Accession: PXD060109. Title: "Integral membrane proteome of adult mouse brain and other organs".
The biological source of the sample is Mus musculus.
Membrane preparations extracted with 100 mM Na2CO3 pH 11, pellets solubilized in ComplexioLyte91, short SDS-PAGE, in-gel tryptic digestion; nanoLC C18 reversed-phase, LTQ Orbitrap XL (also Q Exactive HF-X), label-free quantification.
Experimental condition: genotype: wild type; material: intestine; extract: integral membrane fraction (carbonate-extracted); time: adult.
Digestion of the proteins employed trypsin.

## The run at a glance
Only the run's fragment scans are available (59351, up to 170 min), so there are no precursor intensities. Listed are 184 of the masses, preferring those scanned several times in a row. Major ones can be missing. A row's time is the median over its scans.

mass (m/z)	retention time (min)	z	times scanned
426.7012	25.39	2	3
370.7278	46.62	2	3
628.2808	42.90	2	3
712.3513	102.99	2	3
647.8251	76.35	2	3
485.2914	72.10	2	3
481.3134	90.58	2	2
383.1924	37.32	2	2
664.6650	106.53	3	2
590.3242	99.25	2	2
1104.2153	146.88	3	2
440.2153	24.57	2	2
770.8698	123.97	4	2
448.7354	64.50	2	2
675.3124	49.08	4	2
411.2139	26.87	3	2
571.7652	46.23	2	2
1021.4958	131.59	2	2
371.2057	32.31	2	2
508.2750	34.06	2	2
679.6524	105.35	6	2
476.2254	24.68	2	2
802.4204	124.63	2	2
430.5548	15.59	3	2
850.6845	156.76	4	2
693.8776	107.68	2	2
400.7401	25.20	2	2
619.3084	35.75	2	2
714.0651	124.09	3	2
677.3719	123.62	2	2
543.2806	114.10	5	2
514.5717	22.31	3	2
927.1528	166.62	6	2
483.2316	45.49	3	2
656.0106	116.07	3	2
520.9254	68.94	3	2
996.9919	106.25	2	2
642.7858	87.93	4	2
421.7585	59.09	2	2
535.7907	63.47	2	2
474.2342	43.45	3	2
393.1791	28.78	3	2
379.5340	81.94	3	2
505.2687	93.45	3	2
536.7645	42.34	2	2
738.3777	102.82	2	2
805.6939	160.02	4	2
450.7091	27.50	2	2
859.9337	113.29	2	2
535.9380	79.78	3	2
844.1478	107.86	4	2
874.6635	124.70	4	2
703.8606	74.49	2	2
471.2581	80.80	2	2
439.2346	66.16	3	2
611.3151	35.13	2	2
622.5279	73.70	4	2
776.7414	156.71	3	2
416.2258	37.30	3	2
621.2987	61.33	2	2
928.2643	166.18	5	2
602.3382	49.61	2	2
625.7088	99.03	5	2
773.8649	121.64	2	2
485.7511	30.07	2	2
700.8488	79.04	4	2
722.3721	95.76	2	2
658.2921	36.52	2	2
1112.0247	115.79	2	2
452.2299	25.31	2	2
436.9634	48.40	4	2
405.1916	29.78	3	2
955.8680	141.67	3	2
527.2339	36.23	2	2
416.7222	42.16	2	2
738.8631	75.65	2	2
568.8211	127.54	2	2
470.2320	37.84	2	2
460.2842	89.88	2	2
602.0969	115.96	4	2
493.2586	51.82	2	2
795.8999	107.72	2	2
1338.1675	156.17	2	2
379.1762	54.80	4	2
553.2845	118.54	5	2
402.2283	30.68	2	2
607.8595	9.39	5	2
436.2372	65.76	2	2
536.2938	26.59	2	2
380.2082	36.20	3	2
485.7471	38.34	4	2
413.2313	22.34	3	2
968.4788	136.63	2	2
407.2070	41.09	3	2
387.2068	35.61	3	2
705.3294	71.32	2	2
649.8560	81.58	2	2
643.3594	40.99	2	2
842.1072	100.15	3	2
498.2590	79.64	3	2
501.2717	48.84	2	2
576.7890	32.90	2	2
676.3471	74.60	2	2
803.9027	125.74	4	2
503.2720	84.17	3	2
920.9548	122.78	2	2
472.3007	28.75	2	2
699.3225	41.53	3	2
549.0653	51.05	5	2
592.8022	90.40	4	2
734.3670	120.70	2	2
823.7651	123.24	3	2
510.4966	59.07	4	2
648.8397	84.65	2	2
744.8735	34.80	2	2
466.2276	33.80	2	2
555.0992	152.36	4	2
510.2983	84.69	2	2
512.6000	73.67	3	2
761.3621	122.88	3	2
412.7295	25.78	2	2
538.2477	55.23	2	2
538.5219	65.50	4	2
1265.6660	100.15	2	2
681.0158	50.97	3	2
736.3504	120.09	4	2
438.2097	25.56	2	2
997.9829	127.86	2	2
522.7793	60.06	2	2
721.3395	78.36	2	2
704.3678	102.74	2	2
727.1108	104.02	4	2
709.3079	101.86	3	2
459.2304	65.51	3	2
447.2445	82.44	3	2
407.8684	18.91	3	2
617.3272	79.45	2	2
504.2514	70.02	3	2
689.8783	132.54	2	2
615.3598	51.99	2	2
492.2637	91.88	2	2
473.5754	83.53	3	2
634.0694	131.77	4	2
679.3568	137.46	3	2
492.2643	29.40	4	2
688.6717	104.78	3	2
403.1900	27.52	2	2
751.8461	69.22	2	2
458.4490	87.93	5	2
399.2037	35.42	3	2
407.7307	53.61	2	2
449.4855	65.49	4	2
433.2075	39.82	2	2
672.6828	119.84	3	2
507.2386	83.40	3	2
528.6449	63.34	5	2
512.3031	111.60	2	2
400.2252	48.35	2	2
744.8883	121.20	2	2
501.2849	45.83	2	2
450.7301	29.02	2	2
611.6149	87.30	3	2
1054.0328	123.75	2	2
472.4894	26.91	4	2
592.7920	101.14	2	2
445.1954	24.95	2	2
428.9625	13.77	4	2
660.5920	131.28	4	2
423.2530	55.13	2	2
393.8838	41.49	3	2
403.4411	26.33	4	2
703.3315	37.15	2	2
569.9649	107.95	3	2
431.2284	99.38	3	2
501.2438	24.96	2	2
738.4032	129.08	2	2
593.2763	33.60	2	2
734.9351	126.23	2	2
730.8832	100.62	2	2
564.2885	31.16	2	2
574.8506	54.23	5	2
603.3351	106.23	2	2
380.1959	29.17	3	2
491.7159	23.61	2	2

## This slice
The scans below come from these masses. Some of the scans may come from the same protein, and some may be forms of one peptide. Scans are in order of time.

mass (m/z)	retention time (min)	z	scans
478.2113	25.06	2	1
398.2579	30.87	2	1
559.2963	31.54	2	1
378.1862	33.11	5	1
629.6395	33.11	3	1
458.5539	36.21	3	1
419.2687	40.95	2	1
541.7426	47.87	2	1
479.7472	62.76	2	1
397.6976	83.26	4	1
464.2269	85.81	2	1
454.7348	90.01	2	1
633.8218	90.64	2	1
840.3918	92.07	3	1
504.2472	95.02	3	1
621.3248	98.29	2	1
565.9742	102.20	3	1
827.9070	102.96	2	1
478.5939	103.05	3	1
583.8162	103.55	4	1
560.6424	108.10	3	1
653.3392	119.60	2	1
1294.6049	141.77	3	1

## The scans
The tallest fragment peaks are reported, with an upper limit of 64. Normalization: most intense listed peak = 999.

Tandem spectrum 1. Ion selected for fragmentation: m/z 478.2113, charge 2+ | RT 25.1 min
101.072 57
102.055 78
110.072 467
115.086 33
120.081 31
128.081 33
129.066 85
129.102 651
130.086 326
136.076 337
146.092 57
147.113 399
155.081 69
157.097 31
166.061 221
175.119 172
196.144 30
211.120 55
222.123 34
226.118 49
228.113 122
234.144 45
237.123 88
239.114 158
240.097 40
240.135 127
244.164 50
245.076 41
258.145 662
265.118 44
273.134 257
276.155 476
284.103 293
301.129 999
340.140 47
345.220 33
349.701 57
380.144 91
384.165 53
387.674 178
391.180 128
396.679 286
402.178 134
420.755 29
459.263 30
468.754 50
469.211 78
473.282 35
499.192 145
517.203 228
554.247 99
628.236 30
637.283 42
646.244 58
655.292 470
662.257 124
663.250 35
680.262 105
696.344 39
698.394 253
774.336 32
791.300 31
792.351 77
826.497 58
Call: YHTYDEK (very strong)
Source protein: Lactase/phlorizin hydrolase (Lct, F8VPT3)
Labelled peaks:
301.129  b2
258.145  y2-H2O
129.102  y1-H2O
276.155  y2
655.292  y5
110.072  imm H
147.113  y1
136.076  imm Y
130.086  y1-NH3
396.679  y6++
273.134  a2
517.203  HTYD internal
387.674  y6-H2O++
239.114  HT internal
402.178  b3
391.180  y3
662.257  b5-H2O
680.262  b5
554.247  y4
380.144  TYD internal
237.123  TY-CO internal
102.055  imm E
792.351  y6
211.120  HT-CO internal
384.165  b3-H2O
265.118  TY internal
637.283  y5-H2O
245.076  DE internal
774.336  y6-H2O
791.300  b6-H2O

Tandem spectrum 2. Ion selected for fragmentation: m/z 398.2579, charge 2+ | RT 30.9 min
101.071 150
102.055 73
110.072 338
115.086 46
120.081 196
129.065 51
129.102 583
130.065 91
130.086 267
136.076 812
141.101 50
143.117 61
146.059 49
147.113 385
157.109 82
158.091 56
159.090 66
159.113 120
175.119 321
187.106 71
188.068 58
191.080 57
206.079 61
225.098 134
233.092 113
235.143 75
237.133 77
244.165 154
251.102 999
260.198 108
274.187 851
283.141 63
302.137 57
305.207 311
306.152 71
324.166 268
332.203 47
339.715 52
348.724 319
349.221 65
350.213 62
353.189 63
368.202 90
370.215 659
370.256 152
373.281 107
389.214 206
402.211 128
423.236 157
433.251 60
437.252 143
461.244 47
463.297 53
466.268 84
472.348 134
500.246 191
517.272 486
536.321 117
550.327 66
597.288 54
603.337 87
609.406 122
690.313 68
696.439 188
Call: VSHVIIK (very strong)
Source protein: Lactase/phlorizin hydrolase (Lct, F8VPT3)
Labelled peaks:
129.102  y1-H2O
147.113  y1
110.072  imm H
348.724  y6++
305.207  y5++
324.166  b3
130.086  y1-NH3
696.439  y6
423.236  b4
437.252  SHVI internal
472.348  y4
609.406  y5
159.113  a2
536.321  b5
260.198  y2
373.281  y3
306.152  b3-H2O
187.106  b2
339.715  y6-H2O++

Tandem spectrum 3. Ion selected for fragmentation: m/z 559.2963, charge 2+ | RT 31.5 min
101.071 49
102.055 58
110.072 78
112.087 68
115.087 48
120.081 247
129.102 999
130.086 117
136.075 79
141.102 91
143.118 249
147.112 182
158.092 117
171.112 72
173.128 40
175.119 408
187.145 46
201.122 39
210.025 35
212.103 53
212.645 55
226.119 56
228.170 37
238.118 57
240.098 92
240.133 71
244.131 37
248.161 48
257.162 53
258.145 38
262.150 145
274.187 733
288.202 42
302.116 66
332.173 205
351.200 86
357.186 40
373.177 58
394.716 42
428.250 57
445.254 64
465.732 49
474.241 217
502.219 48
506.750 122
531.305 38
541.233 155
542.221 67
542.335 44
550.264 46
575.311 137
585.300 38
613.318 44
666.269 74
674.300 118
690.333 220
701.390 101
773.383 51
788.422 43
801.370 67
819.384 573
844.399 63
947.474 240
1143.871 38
Call: AVKEDSVDVR (very strong)
Source protein: Lactase/phlorizin hydrolase (Lct, F8VPT3)
Labelled peaks:
274.187  y2
819.384  y7
175.119  y1
143.118  a2
947.474  y8
690.333  y6
474.241  y8++
575.311  y5
158.092  y1-NH3
171.112  b2
240.133  KE-H2O internal
112.087  imm R-NH3
801.370  y7-H2O
844.399  b8
102.055  imm E
428.250  b4
257.162  y2-NH3
465.732  y8-NH3++
258.145  KE internal
228.170  VK internal

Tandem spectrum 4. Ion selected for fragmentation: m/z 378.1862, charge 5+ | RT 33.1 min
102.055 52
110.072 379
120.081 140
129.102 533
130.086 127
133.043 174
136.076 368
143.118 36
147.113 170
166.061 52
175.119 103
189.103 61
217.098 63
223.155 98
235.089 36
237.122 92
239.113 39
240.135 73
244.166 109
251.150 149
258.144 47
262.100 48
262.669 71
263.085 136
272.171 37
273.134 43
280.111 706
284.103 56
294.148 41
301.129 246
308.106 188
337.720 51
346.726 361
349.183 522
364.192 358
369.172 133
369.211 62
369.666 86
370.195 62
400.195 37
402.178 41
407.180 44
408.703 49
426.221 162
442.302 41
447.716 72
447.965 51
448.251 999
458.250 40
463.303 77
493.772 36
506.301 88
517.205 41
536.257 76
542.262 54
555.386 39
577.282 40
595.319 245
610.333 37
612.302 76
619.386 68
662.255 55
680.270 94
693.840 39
Call: VYHTYDEKYRQEQK (very strong)
Source protein: Lactase/phlorizin hydrolase (Lct, F8VPT3)
Labelled peaks:
129.102  y1-H2O
110.072  imm H
136.076  imm Y
147.113  y1
426.221  y6++
130.086  y1-NH3
612.302  y9++
370.195  y8+++
542.262  y12+++
102.055  imm E
258.144  y2-NH3
693.840  y10++
400.195  b3

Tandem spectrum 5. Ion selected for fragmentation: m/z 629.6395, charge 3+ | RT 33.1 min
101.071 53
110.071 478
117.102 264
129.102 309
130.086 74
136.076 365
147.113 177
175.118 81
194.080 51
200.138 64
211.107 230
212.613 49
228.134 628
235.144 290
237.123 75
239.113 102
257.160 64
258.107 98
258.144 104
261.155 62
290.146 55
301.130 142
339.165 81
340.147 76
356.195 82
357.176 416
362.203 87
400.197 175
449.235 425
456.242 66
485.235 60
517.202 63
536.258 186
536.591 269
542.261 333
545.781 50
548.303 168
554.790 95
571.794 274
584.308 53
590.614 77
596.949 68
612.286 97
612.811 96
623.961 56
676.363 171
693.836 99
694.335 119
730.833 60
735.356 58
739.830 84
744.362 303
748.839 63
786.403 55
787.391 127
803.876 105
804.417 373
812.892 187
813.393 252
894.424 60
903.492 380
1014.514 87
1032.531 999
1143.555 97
Same neutral mass as scan 4, at another charge and at about the same time. Recurring here: that scan's b3, y1, y10++ and y12+++.
Call: VYHTYDEKYRQEQK (strong)
Source protein: Lactase/phlorizin hydrolase (Lct, F8VPT3)
Labelled peaks:
110.071  imm H
136.076  imm Y
542.261  y12+++
129.102  y1-H2O
744.362  y11++
235.144  a2
813.393  y12++ 13C
812.892  y12++
147.113  y1
400.197  b3
694.335  y10++ 13C
803.876  y12-H2O++
258.144  y2-NH3
693.836  y10++
554.790  y8++
130.086  y1-NH3
257.160  y2-H2O
517.202  HTYD internal
894.424  y13++
735.356  y11-H2O++
623.961  p-NH3+++
101.071  imm Q
545.781  y8-H2O++
Another precursor seems to contribute: VQEVQQVSTNK (2+, m/z 630.33): b2 228.134, y2 261.155, b3 357.176, y3 362.203, y4 449.235, b4 456.242, y5 548.303, b5 584.308, y6 676.363, y7 804.417, y8 903.492, y9 1032.531

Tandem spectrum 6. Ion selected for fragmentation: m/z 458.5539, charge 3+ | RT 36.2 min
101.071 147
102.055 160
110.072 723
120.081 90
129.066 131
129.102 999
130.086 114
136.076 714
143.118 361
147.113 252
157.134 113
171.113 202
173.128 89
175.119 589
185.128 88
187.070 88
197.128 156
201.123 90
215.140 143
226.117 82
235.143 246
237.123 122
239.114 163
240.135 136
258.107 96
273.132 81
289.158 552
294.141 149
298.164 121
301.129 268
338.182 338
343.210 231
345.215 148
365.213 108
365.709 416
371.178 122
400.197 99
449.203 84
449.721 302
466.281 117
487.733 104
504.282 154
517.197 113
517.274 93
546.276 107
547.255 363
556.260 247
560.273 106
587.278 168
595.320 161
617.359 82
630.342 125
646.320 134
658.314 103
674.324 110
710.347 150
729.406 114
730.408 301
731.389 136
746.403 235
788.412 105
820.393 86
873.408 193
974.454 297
Compared with scan 5, the neutral mass is about 513.26 Da lighter. Recurring here: that scan's b3. Moved by the same mass, divided by the ion's charge: that scan's y8++ to 298.164 (y4++ here), y11++ to 487.733 (y7++ here), y12++ to 556.260 (y8++ here), y12+++ to 371.178 (y8+++ here).
Call: VYHTYDEKYR (very strong)
Source protein: Lactase/phlorizin hydrolase (Lct, F8VPT3)
Labelled peaks:
110.072  imm H
136.076  imm Y
175.119  y1
289.158  y4-H2O++
547.255  y8-H2O++
338.182  y2
974.454  y7
556.260  y8++
235.143  a2
873.408  y6
595.320  y4
102.055  imm E
710.347  y5
371.178  y8+++
298.164  y4++
466.281  y3
487.733  y7++
400.197  b3

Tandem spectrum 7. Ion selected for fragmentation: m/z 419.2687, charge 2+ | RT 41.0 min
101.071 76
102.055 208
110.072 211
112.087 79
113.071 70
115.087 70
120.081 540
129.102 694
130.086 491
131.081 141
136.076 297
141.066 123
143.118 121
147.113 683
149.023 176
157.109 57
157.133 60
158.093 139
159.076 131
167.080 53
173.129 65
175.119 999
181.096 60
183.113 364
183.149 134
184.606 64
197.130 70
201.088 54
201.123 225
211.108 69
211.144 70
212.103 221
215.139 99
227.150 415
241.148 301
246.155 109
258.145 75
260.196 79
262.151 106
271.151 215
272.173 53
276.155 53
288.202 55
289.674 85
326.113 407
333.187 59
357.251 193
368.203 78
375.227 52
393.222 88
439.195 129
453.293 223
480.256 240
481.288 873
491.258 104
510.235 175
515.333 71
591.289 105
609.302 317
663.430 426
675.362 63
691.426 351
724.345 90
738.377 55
Call: RNPLPLK (strong)
Source protein: Lactase/phlorizin hydrolase (Lct, F8VPT3)
Labelled peaks:
481.288  b4
129.102  y1-H2O
147.113  y1
130.086  y1-NH3
663.430  a6
691.426  b6
241.148  b4++
453.293  a4
271.151  b2
357.251  y3
289.674  b5++
260.196  y2
112.087  imm R-NH3
368.203  b3

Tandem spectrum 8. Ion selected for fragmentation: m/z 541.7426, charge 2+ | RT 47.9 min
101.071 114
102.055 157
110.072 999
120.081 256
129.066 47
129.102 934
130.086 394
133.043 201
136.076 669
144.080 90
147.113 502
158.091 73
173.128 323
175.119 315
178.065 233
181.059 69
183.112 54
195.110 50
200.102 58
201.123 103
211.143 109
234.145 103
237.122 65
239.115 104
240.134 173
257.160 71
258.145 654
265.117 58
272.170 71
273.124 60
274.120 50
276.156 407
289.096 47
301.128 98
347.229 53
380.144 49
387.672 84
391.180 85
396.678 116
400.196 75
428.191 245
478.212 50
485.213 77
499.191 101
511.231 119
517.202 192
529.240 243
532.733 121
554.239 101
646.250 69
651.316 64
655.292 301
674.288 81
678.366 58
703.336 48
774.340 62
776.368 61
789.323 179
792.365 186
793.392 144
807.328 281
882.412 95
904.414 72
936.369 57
Relative to scan 1, the neutral mass is about 127.06 Da heavier. Shared peaks include scan 1's y1, y2, y3, y4, y5 and y6++. Shifted by that mass: that scan's b2 to 428.191 (b3 here), b3 to 529.240 (b4 here), b5 to 807.328 (b6 here).
Call: (fo)-VYHTYDEK (strong)
Source protein: Lactase/phlorizin hydrolase (Lct, F8VPT3)
Labelled peaks:
110.072  imm H
129.102  y1-H2O
136.076  imm Y
258.145  y2-H2O
147.113  y1
276.156  y2
130.086  y1-NH3
655.292  y5
807.328  b6
428.191  b3
529.240  b4
517.202  HTYD internal
789.323  b6-H2O
102.055  imm E
532.733  p-H2O++
511.231  b4-H2O
396.678  y6++
239.115  HT internal
554.239  y4
301.128  YH internal
391.180  y3
387.672  y6-H2O++
674.288  b5-H2O
400.196  a3
237.122  TY-CO internal
774.340  y6-H2O
273.124  b2-H2O
265.117  TY internal
936.369  b7
478.212  y7++
380.144  TYD internal

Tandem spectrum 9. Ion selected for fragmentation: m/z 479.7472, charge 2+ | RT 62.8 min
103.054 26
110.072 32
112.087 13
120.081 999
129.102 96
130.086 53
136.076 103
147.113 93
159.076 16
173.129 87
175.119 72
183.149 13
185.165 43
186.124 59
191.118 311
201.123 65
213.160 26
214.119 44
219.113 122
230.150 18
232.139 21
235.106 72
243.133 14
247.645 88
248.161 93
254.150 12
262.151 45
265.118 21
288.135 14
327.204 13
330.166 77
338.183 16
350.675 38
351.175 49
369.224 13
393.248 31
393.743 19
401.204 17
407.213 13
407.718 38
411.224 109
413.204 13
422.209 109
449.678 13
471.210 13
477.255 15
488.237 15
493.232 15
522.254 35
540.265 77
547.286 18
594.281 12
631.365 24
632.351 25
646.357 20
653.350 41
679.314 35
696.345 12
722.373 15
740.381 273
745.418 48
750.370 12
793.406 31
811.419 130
Call: FASLEYTK (very strong)
Source protein: Lactase/phlorizin hydrolase (Lct, F8VPT3)
Labelled peaks:
120.081  imm F
191.118  a2
740.381  y6
811.419  y7
219.113  b2
411.224  y3
136.076  imm Y
129.102  y1-H2O
248.161  y2
147.113  y1
173.129  SL-CO internal
540.265  y4
330.166  SLE internal
201.123  SL internal
130.086  y1-NH3
653.350  y5
522.254  y4-H2O
793.406  y7-H2O
265.118  YT internal
230.150  y2-H2O
401.204  ASLE internal
159.076  AS internal
722.373  y6-H2O
493.232  SLEY internal
243.133  LE internal
288.135  b3-H2O

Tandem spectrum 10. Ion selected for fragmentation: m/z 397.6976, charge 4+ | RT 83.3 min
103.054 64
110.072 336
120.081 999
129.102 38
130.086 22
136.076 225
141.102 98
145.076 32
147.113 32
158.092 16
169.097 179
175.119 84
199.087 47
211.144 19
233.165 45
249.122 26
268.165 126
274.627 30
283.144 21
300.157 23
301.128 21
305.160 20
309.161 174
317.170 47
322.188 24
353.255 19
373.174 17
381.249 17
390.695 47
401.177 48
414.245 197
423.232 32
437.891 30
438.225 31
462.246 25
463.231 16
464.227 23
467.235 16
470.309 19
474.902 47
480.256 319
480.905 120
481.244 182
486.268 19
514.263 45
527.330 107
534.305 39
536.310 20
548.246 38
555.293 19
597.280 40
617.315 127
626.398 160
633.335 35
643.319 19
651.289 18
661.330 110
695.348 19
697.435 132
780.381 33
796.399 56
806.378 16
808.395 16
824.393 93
Call: FERDLFYHGTFR (very strong)
Source protein: Lactase/phlorizin hydrolase (Lct, F8VPT3)
Labelled peaks:
120.081  imm F
110.072  imm H
480.256  y4
136.076  imm Y
309.161  y5++
617.315  y5
480.905  y11+++
661.330  b5
175.119  y1
401.177  ERD internal
390.695  y6++
514.263  ERDL internal
548.246  b4
633.335  a5
780.381  y6
423.232  y3
438.225  y10+++ 13C
274.627  b4++
437.891  y10+++
249.122  a2
462.246  y4-H2O
322.188  y2
300.157  y5-H2O++
464.227  y7++
301.128  YH internal
305.160  y2-NH3
643.319  b5-H2O
808.395  b6
463.231  y4-NH3
158.092  y1-NH3

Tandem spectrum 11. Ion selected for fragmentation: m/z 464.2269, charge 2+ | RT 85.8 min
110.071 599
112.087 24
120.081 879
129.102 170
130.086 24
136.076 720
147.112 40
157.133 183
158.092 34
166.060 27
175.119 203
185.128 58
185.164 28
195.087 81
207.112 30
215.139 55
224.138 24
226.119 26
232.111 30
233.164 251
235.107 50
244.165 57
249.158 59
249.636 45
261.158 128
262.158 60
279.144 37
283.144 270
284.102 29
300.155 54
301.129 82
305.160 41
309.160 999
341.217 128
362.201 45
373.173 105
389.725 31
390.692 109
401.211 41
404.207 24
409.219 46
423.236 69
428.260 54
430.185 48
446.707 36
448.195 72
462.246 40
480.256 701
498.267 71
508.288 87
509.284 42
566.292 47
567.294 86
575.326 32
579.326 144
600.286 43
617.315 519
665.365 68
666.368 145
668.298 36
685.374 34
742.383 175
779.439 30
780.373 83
Relative to scan 10, the neutral mass is about 660.32 Da lighter. Recurring here: scan 10's y1, y3, y4, y5, y5++, y6 and y6++.
Call: FYHGTFR (very strong)
Source protein: Lactase/phlorizin hydrolase (Lct, F8VPT3)
Labelled peaks:
309.160  y5++
120.081  imm F
136.076  imm Y
480.256  y4
110.071  imm H
617.315  y5
283.144  a2
175.119  y1
390.692  y6++
780.373  y6
301.129  YH internal
195.087  HG internal
448.195  b3
423.236  y3
300.155  y5-H2O++
430.185  b3-H2O
600.286  y5-NH3
305.160  y2-NH3
462.246  y4-H2O
158.092  y1-NH3
112.087  imm R-NH3

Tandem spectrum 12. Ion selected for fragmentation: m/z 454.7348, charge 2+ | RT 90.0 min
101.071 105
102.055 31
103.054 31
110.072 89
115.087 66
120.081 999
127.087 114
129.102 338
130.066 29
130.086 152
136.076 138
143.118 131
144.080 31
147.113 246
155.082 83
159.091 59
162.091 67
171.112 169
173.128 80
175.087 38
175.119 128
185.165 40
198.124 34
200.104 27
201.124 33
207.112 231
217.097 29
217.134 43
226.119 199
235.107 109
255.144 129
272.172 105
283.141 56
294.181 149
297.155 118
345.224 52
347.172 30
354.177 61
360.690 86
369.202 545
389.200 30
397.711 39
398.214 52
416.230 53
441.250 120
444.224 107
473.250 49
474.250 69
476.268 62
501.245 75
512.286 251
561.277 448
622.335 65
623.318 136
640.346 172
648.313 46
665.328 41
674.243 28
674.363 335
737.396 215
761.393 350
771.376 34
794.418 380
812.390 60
Call: FSISW(ox)PR (moderate)
Source protein: Lactase/phlorizin hydrolase (Lct, F8VPT3) (or a close relative), if the peptide is right
Labelled peaks:
120.081  imm F
561.277  y4
761.393  y6
674.363  y5
207.112  a2
255.144  y2-NH3
175.119  y1
235.107  b2
272.172  y2
474.250  y3
159.091  imm W
217.097  b2-H2O

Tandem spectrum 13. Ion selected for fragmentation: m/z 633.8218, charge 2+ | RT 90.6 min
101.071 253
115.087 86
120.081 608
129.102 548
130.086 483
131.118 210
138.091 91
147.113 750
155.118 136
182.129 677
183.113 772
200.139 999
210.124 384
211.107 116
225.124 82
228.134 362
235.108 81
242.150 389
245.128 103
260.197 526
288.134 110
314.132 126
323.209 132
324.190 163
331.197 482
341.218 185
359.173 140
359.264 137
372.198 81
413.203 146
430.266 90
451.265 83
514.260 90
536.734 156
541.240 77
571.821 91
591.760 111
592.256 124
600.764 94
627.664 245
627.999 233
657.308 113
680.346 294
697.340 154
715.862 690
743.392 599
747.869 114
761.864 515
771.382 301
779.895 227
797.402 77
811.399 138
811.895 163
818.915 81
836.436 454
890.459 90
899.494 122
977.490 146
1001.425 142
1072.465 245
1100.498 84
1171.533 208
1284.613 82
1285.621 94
Call: AAFSFPSEVPSK (very strong)
Source protein: Lactase/phlorizin hydrolase (Lct, F8VPT3)
Labelled peaks:
147.113  y1
120.081  imm F
743.392  y7
129.102  y1-H2O
130.086  y1-NH3
331.197  y3
977.490  y9
413.203  PSEV internal
359.173  b4-H2O
314.132  PSE internal
430.266  y4
890.459  y8
115.087  a2
372.198  y7++

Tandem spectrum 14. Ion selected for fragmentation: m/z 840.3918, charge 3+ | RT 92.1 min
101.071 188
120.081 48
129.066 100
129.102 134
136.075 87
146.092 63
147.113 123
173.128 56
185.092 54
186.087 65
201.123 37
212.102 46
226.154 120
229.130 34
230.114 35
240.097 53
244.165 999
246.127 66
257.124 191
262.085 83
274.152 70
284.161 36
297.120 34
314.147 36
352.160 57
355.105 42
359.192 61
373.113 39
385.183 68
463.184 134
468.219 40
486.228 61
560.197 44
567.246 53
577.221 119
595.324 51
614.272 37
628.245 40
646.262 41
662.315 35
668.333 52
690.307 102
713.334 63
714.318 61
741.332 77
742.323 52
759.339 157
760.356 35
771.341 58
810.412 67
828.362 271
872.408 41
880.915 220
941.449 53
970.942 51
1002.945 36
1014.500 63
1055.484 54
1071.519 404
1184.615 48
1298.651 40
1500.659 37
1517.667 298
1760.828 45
Call: AGQQTC(cam)IPSYDNIGGFSQHVDPK (very strong)
Source protein: Lactase/phlorizin hydrolase (Lct, F8VPT3)
Labelled peaks:
244.165  y2
1071.519  y10
880.915  y16++
257.124  b3
101.071  a2
759.339  b7
463.184  PSYD internal
129.102  y1-H2O
147.113  y1
226.154  y2-H2O
577.221  PSYDN internal
690.307  PSYDNI internal
129.066  b2
136.075  imm Y
262.085  TC(cam) internal
741.332  b7-H2O
385.183  b4
810.412  y7
186.087  GQ internal
1014.500  y9
359.192  y3
486.228  b5
352.160  HVD internal
185.092  PS internal
240.097  b3-NH3
742.323  b7-NH3
595.324  y5
120.081  imm F
1184.615  y11
212.102  QT-H2O internal
1760.828  y16
872.408  y16-NH3++
646.262  b6
628.245  b6-H2O
1298.651  y12
468.219  b5-H2O
314.147  GQQ internal
230.114  QT internal
229.130  a3

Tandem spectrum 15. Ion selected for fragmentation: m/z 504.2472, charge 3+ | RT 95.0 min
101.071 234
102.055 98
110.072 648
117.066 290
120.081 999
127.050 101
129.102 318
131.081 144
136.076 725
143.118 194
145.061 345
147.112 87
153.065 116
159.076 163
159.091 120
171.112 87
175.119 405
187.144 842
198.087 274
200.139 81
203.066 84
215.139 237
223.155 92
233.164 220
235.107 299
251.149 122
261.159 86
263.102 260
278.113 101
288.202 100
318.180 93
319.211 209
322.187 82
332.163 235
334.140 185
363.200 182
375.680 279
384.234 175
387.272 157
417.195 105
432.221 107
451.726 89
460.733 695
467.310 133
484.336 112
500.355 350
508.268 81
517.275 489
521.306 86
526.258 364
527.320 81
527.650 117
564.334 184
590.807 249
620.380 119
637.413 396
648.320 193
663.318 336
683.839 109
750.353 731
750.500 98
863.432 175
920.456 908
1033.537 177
Call: GSADFLGLSHYTSR (very strong)
Source protein: Lactase/phlorizin hydrolase (Lct, F8VPT3)
Labelled peaks:
120.081  imm F
920.456  y8
750.353  y6
136.076  imm Y
460.733  y8++
110.072  imm H
517.275  y9++
175.119  y1
526.258  y4
145.061  b2
663.318  y5
235.107  DF-CO internal
117.066  a2
375.680  y6++
198.087  b3-H2O
263.102  DF internal
590.807  y10++
332.163  y5++
233.164  FL-CO internal
143.118  LG-CO internal
648.320  y11++
334.140  ADF internal
363.200  y3
1033.537  y9
863.432  y7
159.076  SA internal
131.081  SA-CO internal
683.839  y12++
432.221  y7++
127.050  b2-H2O
318.180  FLG internal
451.726  y8-H2O++
171.112  LG internal
261.159  FL internal
508.268  y9-H2O++

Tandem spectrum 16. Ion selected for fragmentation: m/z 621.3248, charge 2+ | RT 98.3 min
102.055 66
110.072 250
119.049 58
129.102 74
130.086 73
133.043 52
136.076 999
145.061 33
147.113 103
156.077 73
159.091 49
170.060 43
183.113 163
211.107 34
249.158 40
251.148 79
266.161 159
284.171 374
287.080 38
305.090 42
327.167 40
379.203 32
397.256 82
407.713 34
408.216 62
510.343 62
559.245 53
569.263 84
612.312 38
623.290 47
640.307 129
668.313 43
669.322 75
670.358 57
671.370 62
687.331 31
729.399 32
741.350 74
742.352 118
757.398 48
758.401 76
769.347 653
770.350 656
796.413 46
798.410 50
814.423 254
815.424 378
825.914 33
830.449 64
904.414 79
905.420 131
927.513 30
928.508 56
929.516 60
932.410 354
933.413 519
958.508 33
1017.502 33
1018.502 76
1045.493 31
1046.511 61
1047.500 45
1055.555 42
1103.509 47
Call: WPQTASPWIR (strong)
Source protein: Lactase/phlorizin hydrolase (Lct, F8VPT3)
Labelled peaks:
830.449  y7
159.091  imm W
1055.555  y9
612.312  p-H2O++
958.508  y8
729.399  y6

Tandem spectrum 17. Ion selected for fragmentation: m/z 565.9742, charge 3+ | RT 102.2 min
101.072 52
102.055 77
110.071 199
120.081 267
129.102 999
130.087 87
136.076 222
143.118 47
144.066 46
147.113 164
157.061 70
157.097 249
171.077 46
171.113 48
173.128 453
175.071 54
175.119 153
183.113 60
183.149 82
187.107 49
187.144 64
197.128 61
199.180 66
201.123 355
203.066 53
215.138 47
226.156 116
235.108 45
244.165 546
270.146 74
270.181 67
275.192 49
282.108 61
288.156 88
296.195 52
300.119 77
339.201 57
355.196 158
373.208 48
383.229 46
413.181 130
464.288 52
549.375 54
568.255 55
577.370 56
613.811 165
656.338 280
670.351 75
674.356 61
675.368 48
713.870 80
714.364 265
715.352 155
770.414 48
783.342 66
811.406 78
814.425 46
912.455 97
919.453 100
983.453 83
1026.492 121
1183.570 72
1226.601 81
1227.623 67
Call: GVISLSLNTHW(ox)VEPK (moderate)
Source protein: Lactase/phlorizin hydrolase (Lct, F8VPT3), if the peptide is right
Labelled peaks:
129.102  a2
244.165  y2
173.128  IS-CO internal
201.123  IS internal
656.338  y5-H2O
157.097  b2
110.071  imm H
613.811  y10++
147.113  y1
355.196  y3-H2O
1026.492  y8
226.156  y2-H2O
912.455  y7
288.156  SLS internal
130.087  y1-NH3
713.870  y12++
811.406  y6
102.055  imm E
670.351  y11++
270.146  SLS-H2O internal
270.181  b3
674.356  y5
183.113  IS-H2O internal
339.201  b4-H2O
568.255  HW(ox)VE internal
187.107  y3++
770.414  y13++
373.208  y3

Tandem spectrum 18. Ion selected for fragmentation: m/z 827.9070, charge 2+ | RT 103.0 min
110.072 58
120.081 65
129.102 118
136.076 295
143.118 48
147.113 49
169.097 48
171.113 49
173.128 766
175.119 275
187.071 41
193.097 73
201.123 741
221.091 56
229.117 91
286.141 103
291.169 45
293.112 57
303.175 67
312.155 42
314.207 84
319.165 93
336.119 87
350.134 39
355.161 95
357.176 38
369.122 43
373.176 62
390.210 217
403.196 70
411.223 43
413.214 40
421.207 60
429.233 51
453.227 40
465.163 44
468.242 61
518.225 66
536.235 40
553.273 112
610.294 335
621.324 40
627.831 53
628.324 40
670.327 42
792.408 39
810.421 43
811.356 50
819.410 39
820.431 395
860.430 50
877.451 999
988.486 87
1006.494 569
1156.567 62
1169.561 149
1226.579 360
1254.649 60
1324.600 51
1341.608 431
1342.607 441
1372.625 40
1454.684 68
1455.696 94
Call: SLIDGYEGPLGYSQR (very strong)
Source protein: Lactase/phlorizin hydrolase (Lct, F8VPT3)
Labelled peaks:
877.451  y8
173.128  a2
201.123  b2
1006.494  y9
1342.607  y12 13C
1341.608  y12
820.431  y7
1226.579  y11
610.294  y5
136.076  imm Y
175.119  y1
390.210  y3
1169.561  y10
553.273  y4
286.141  IDG internal
1455.696  y13 13C
229.117  ID internal
988.486  y9-H2O
336.119  DGY internal
314.207  b3
193.097  GY-CO internal
1454.684  y13
303.175  y2
468.242  b5-H2O
421.207  LGYS internal
293.112  YE internal
221.091  GY internal
429.233  b4
860.430  y8-NH3
171.113  LG internal
143.118  LG-CO internal
465.163  DGYE internal
411.223  b4-H2O
187.071  EG internal
350.134  GYE internal

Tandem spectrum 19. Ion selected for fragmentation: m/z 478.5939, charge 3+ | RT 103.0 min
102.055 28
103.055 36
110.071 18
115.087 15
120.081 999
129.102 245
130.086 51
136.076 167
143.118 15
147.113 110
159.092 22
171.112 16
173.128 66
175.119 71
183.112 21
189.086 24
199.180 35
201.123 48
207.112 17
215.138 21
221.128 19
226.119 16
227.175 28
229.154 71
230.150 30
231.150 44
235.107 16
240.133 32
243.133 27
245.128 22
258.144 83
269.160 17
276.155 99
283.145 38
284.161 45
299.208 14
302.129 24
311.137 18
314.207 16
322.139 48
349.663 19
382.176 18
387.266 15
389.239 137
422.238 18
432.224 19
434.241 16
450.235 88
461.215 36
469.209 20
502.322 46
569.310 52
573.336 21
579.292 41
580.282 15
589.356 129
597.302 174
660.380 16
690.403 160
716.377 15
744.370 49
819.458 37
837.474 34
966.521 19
Call: KSAYFFTSIIEK (very strong)
Source protein: Lactase/phlorizin hydrolase (Lct, F8VPT3)
Labelled peaks:
120.081  imm F
129.102  y1-H2O
597.302  b5
136.076  imm Y
690.403  y6
389.239  y3
589.356  y5
147.113  y1
276.155  y2
450.235  b4
258.144  y2-H2O
173.128  SI-CO internal
569.310  a5
130.086  y1-NH3
744.370  b6
322.139  SAY internal
201.123  SI internal
502.322  y4
579.292  b5-H2O
283.145  YF-CO internal
819.458  y7-H2O
199.180  II-CO internal
837.474  y7
102.055  imm E
227.175  II internal
243.133  IE internal
189.086  TS internal
215.138  IE-CO internal
183.112  SI-H2O internal
469.209  SAYF internal
432.224  b4-H2O
966.521  y8-H2O
382.176  AYF internal
311.137  YF internal
422.238  a4
207.112  AY-CO internal
269.160  b3-H2O
314.207  SII internal
235.107  AY internal
580.282  b5-NH3
716.377  a6

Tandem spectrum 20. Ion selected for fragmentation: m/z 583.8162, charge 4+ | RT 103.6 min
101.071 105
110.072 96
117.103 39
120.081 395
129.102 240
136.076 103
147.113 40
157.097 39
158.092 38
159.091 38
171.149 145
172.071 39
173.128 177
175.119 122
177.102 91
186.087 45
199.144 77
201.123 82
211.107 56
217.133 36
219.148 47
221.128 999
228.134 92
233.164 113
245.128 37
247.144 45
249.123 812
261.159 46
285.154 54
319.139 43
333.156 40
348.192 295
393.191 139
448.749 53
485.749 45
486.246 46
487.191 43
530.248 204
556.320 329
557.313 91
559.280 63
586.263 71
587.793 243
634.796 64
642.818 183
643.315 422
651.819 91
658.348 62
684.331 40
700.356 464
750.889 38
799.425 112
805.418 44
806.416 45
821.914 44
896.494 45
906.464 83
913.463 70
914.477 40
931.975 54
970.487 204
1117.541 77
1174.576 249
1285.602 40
Call: GVISLSLNTHWVEPKDPGVQR (strong)
Source protein: Lactase/phlorizin hydrolase (Lct, F8VPT3)
Labelled peaks:
556.320  y5
129.102  a2
175.119  y1
101.071  imm Q
110.072  imm H
931.975  y16++
448.749  y8++
896.494  y8
157.097  b2
158.092  y1-NH3
159.091  imm W

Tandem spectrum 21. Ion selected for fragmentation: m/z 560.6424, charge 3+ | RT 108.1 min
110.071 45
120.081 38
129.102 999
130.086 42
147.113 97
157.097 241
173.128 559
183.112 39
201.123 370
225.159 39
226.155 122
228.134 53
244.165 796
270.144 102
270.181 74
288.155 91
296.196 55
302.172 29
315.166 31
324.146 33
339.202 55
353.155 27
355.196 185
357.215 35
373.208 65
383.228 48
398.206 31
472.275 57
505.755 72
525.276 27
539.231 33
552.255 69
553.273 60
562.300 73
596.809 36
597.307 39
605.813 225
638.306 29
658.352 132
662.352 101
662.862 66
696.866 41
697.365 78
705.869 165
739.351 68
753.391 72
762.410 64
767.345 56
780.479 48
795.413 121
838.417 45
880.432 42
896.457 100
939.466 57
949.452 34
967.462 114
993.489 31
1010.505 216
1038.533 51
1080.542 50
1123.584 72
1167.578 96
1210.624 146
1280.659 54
Compared with scan 20, this peptide measures about 652.33 Da lighter. Recurring here: that scan's b2. Moved by the same mass, divided by the ion's charge: scan 20's y8 to 244.165 (y2 here), y16++ to 605.813 (y10++ here).
Call: GVISLSLNTHWVEPK (very strong)
Source protein: Lactase/phlorizin hydrolase (Lct, F8VPT3)
Labelled peaks:
129.102  a2
244.165  y2
173.128  IS-CO internal
201.123  IS internal
157.097  b2
605.813  y10++
1010.505  y8
355.196  y3-H2O
705.869  y12++
1210.624  y10
658.352  y5
226.155  y2-H2O
795.413  y6
270.144  SLS-H2O internal
662.352  y11++
896.457  y7
147.113  y1
288.155  SLS internal
697.365  y12-NH3++
270.181  b3
562.300  y9++
505.755  y8++
1123.584  y9
552.255  HWVE internal
373.208  y3
762.410  y13++
472.275  y4
339.202  b4-H2O
228.134  LN internal
110.071  imm H
130.086  y1-NH3
696.866  y12-H2O++
183.112  IS-H2O internal
597.307  y10-NH3++
596.809  y10-H2O++
357.215  b4
539.231  NTHW internal
324.146  HW internal
398.206  y6++
993.489  y8-NH3
315.166  SLN internal
353.155  NTH internal

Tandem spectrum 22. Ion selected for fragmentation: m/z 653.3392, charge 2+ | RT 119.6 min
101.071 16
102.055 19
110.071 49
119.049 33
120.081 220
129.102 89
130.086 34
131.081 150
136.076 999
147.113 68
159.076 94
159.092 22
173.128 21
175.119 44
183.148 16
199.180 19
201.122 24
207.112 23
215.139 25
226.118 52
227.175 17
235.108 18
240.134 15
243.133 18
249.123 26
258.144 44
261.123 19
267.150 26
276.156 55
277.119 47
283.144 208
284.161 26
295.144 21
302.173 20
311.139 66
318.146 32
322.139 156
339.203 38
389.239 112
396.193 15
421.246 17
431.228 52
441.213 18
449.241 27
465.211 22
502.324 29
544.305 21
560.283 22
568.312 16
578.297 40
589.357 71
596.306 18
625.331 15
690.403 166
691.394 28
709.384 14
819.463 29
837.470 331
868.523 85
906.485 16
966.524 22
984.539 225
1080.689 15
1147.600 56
Relative to scan 19, this peptide measures about 128.10 Da lighter. The peaks in common include that scan's y1, y2, y3, y4, y5, y6 and y7. Moved by the same mass: scan 19's b4 to 322.139 (b3 here).
Call: SAYFFTSIIEK (very strong)
Source protein: Lactase/phlorizin hydrolase (Lct, F8VPT3)
Labelled peaks:
136.076  imm Y
837.470  y7
984.539  y8
120.081  imm F
283.144  YF-CO internal
690.403  y6
322.139  b3
131.081  a2
389.239  y3
159.076  b2
129.102  y1-H2O
589.357  y5
147.113  y1
311.139  YF internal
1147.600  y9
276.156  y2
258.144  y2-H2O
130.086  y1-NH3
819.463  y7-H2O
502.324  y4
449.241  FTSI internal
249.123  FT internal
267.150  FF-CO internal
215.139  IE-CO internal
201.122  SI internal
207.112  AY-CO internal
966.524  y8-H2O
295.144  FF internal
173.128  SI-CO internal
102.055  imm E
199.180  II-CO internal
235.108  AY internal
243.133  IE internal
227.175  II internal
396.193  FFT internal

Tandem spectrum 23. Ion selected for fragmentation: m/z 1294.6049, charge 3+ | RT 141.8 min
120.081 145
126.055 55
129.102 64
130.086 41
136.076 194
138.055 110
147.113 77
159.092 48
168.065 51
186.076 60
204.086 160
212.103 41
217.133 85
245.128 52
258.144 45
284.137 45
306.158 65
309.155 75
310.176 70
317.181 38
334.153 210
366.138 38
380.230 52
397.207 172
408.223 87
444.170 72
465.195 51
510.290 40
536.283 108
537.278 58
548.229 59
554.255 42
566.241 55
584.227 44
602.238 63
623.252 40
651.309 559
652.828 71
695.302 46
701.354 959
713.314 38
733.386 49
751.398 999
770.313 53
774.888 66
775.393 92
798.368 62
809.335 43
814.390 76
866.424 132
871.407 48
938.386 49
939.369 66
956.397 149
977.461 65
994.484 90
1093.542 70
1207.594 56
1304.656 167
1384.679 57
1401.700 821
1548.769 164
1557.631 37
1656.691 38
Call: FWMTFNEPWC(cam)SAVLGYSSGIFPPNVQDPGSLSYK (very strong)
Source protein: Lactase/phlorizin hydrolase (Lct, F8VPT3)
Labelled peaks:
751.398  y7
701.354  y13++
1401.700  y13
651.309  PPNVQD internal
334.153  b2
136.076  imm Y
397.207  y3
1304.656  y12
1548.769  y14
956.397  b7
120.081  imm F
866.424  y8
536.283  PPNVQ internal
775.393  y14++ 13C
994.484  y9
408.223  PPNV internal
217.133  FP-CO internal
147.113  y1
309.155  PPN internal
444.170  PWC(cam) internal
652.828  y12++
310.176  y2
1093.542  y10
774.888  y14++
939.369  b7-NH3
306.158  a2
977.461  y9-NH3
129.102  y1-H2O
602.238  PWC(cam)SA internal
548.229  b4-H2O
1384.679  y13-NH3
1207.594  y11
566.241  b4
245.128  FP internal
465.195  b3
733.386  y7-H2O
938.386  b7-H2O
159.092  imm W
695.302  b5-H2O
258.144  SAV internal
284.137  PW internal
554.255  PNVQD internal
130.086  y1-NH3
212.103  PN internal
510.290  y4
1656.691  b13
713.314  b5
1557.631  b12

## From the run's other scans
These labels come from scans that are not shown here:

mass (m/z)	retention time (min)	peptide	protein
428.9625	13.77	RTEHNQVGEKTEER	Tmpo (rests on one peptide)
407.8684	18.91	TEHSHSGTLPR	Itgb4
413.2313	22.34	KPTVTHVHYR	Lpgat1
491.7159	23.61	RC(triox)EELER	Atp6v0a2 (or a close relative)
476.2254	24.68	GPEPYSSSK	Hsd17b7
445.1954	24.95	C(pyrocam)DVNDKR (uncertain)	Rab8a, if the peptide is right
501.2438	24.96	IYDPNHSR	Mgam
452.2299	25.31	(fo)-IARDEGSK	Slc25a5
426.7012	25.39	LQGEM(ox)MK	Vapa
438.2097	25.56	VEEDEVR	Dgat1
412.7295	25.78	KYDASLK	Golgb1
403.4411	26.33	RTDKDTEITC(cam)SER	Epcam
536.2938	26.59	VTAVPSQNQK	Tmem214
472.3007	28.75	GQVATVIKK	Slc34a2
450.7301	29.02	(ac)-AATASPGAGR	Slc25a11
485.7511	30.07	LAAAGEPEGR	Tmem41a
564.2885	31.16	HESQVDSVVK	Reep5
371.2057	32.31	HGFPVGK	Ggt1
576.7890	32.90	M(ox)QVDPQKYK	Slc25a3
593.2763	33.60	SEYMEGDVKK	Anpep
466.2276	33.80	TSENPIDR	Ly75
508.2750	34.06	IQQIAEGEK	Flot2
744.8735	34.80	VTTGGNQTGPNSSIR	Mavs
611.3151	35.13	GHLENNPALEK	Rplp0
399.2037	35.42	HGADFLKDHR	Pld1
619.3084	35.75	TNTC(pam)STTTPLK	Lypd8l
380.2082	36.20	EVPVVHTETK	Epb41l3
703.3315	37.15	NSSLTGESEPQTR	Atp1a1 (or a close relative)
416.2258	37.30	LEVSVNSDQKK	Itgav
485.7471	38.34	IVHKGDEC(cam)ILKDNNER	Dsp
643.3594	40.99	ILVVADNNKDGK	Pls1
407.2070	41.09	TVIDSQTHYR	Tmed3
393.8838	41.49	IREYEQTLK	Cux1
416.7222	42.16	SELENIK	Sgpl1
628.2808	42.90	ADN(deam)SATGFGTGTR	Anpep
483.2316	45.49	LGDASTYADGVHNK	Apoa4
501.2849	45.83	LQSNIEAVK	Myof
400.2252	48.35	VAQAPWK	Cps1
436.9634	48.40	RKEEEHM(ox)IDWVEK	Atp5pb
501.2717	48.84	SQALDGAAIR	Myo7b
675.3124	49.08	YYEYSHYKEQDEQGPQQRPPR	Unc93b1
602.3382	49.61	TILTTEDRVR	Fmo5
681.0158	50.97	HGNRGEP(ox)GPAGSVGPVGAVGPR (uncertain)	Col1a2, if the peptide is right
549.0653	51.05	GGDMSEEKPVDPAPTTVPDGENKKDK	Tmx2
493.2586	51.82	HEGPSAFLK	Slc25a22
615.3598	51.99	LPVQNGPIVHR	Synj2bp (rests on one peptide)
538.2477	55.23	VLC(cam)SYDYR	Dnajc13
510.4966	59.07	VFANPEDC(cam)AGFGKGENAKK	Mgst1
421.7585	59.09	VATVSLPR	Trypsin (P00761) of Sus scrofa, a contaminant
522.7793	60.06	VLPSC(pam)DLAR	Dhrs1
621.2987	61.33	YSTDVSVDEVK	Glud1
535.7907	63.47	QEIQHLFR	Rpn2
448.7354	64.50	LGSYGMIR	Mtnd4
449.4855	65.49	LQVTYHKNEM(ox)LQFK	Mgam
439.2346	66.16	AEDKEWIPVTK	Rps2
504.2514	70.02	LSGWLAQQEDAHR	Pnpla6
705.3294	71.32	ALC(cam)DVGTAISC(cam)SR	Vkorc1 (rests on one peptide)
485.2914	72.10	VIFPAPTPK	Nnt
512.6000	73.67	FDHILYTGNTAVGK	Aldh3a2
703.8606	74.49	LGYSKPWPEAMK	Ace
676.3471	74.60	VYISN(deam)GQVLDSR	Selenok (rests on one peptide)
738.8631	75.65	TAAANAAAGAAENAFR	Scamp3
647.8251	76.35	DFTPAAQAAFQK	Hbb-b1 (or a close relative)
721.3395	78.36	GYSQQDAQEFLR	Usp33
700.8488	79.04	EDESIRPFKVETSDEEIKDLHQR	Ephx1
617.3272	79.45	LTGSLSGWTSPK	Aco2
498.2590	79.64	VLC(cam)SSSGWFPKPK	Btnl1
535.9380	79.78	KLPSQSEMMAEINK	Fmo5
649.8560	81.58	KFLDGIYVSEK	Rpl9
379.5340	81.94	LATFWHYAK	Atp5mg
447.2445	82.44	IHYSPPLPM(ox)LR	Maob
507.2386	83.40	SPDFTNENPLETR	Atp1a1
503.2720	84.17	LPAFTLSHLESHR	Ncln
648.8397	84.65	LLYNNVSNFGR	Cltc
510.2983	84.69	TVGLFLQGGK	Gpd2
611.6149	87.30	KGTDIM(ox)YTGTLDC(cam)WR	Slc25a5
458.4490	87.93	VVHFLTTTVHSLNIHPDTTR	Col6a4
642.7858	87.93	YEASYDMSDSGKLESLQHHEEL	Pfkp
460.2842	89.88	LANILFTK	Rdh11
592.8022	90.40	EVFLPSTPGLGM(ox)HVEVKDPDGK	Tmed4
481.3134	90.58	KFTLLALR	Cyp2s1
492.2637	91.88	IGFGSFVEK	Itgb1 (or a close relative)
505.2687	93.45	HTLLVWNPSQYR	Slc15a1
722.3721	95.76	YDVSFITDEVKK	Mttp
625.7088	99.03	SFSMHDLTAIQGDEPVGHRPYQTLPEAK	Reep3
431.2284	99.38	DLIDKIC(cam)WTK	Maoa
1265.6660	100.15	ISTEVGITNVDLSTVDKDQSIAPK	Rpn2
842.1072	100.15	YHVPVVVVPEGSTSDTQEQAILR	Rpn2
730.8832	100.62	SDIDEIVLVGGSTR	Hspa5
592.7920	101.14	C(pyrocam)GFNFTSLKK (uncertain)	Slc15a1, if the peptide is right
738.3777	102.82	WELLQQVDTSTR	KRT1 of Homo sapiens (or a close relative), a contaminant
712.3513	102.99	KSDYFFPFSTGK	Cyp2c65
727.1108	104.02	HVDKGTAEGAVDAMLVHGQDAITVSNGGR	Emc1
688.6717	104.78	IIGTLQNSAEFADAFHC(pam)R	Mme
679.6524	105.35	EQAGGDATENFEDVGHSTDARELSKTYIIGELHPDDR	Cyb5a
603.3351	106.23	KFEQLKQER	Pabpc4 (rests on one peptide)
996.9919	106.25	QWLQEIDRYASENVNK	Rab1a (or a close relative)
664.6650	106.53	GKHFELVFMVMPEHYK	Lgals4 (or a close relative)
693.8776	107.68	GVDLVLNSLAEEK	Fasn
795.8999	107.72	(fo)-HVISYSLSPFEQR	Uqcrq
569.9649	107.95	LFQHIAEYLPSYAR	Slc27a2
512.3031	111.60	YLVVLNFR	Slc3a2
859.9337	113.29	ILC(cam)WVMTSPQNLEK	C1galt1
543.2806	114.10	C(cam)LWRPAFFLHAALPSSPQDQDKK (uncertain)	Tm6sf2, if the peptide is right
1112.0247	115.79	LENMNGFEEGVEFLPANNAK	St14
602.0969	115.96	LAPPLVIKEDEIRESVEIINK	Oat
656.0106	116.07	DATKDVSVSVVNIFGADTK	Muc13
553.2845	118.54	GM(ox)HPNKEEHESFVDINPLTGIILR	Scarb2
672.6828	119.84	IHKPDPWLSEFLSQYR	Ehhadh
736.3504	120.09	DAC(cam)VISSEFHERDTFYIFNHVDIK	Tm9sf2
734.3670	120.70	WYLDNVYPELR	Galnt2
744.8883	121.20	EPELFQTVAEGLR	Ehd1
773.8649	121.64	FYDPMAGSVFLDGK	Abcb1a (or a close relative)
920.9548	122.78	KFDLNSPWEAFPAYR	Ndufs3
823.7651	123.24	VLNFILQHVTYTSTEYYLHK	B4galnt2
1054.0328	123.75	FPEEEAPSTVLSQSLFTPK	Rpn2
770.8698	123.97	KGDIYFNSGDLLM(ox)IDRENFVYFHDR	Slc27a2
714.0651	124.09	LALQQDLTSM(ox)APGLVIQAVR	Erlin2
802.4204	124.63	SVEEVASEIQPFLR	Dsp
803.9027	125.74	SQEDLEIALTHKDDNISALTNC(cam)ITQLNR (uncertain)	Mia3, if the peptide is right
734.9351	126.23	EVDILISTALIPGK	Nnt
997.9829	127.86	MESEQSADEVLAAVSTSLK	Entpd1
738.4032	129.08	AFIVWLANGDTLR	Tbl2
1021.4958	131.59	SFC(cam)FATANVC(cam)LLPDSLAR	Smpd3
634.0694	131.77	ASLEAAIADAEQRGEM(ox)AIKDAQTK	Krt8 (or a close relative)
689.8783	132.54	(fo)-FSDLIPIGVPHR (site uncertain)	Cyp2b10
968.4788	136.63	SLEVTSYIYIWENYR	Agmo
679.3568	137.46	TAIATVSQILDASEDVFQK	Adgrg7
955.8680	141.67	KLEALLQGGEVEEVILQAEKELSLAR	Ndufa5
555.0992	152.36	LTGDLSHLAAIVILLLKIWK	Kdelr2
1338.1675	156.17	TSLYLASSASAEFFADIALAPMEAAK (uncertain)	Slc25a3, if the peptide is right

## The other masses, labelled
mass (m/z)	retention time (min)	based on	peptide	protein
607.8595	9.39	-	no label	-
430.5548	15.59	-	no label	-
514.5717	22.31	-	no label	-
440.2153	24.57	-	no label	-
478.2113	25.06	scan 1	YHTYDEK	Lct
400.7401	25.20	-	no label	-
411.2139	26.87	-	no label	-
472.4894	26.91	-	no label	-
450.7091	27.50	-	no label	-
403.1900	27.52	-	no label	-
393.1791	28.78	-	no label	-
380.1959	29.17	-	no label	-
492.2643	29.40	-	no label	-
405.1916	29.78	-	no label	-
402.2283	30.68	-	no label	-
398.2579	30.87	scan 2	VSHVIIK	Lct
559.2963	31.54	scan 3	AVKEDSVDVR	Lct
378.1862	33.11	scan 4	VYHTYDEKYRQEQK	Lct
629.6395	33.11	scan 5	VYHTYDEKYRQEQK	Lct
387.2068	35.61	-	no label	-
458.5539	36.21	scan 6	VYHTYDEKYR	Lct
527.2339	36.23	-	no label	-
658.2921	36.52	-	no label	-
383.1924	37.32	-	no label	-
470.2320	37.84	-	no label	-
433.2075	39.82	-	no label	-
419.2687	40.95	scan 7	RNPLPLK	Lct
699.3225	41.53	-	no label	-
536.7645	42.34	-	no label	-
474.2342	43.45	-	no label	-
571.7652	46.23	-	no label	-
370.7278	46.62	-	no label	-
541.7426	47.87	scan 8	(fo)-VYHTYDEK	Lct
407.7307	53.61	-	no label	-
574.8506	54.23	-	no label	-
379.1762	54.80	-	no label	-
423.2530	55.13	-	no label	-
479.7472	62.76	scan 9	FASLEYTK	Lct
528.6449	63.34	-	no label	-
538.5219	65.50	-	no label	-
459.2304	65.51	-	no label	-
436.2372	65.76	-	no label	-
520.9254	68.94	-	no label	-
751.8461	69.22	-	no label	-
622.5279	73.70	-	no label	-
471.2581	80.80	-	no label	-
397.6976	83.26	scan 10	FERDLFYHGTFR	Lct
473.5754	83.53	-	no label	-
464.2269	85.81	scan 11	FYHGTFR	Lct
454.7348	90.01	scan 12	FSISW(ox)PR (uncertain)	Lct (or a close relative), if the peptide is right
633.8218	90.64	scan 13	AAFSFPSEVPSK	Lct
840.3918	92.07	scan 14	AGQQTC(cam)IPSYDNIGGFSQHVDPK	Lct
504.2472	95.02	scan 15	GSADFLGLSHYTSR	Lct
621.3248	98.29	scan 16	WPQTASPWIR	Lct
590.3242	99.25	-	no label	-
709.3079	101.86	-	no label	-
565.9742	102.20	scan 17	GVISLSLNTHW(ox)VEPK (uncertain)	Lct, if the peptide is right
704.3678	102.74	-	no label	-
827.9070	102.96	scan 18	SLIDGYEGPLGYSQR	Lct
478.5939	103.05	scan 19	KSAYFFTSIIEK	Lct
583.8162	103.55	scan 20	GVISLSLNTHWVEPKDPGVQR	Lct
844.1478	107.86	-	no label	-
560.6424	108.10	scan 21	GVISLSLNTHWVEPK	Lct
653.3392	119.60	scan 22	SAYFFTSIIEK	Lct
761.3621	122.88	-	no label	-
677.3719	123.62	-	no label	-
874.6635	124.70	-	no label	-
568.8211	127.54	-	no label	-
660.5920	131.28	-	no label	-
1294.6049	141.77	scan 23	FWMTFNEPWC(cam)SAVLGYSSGIFPPNVQDPGSLSYK	Lct
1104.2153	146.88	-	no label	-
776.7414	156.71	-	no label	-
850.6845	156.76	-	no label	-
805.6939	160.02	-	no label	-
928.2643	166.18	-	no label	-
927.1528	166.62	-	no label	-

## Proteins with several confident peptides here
- Scans 1, 2, 3, 4, 5, 6, 7, 8, 9, 10, 11, 13, 14, 15, 16, 18, 19, 20, 21, 22 and 23: 20 peptides of Lactase/phlorizin hydrolase (Lct, F8VPT3). These scans cover residues 678-691, 696-728, 740-747, 787-796, 802-816, 835-846, 856-862, 871-882, 896-907, 1062-1102 and 1107-1141 of its 1931 residues. Scans 12 and 17 may belong here too.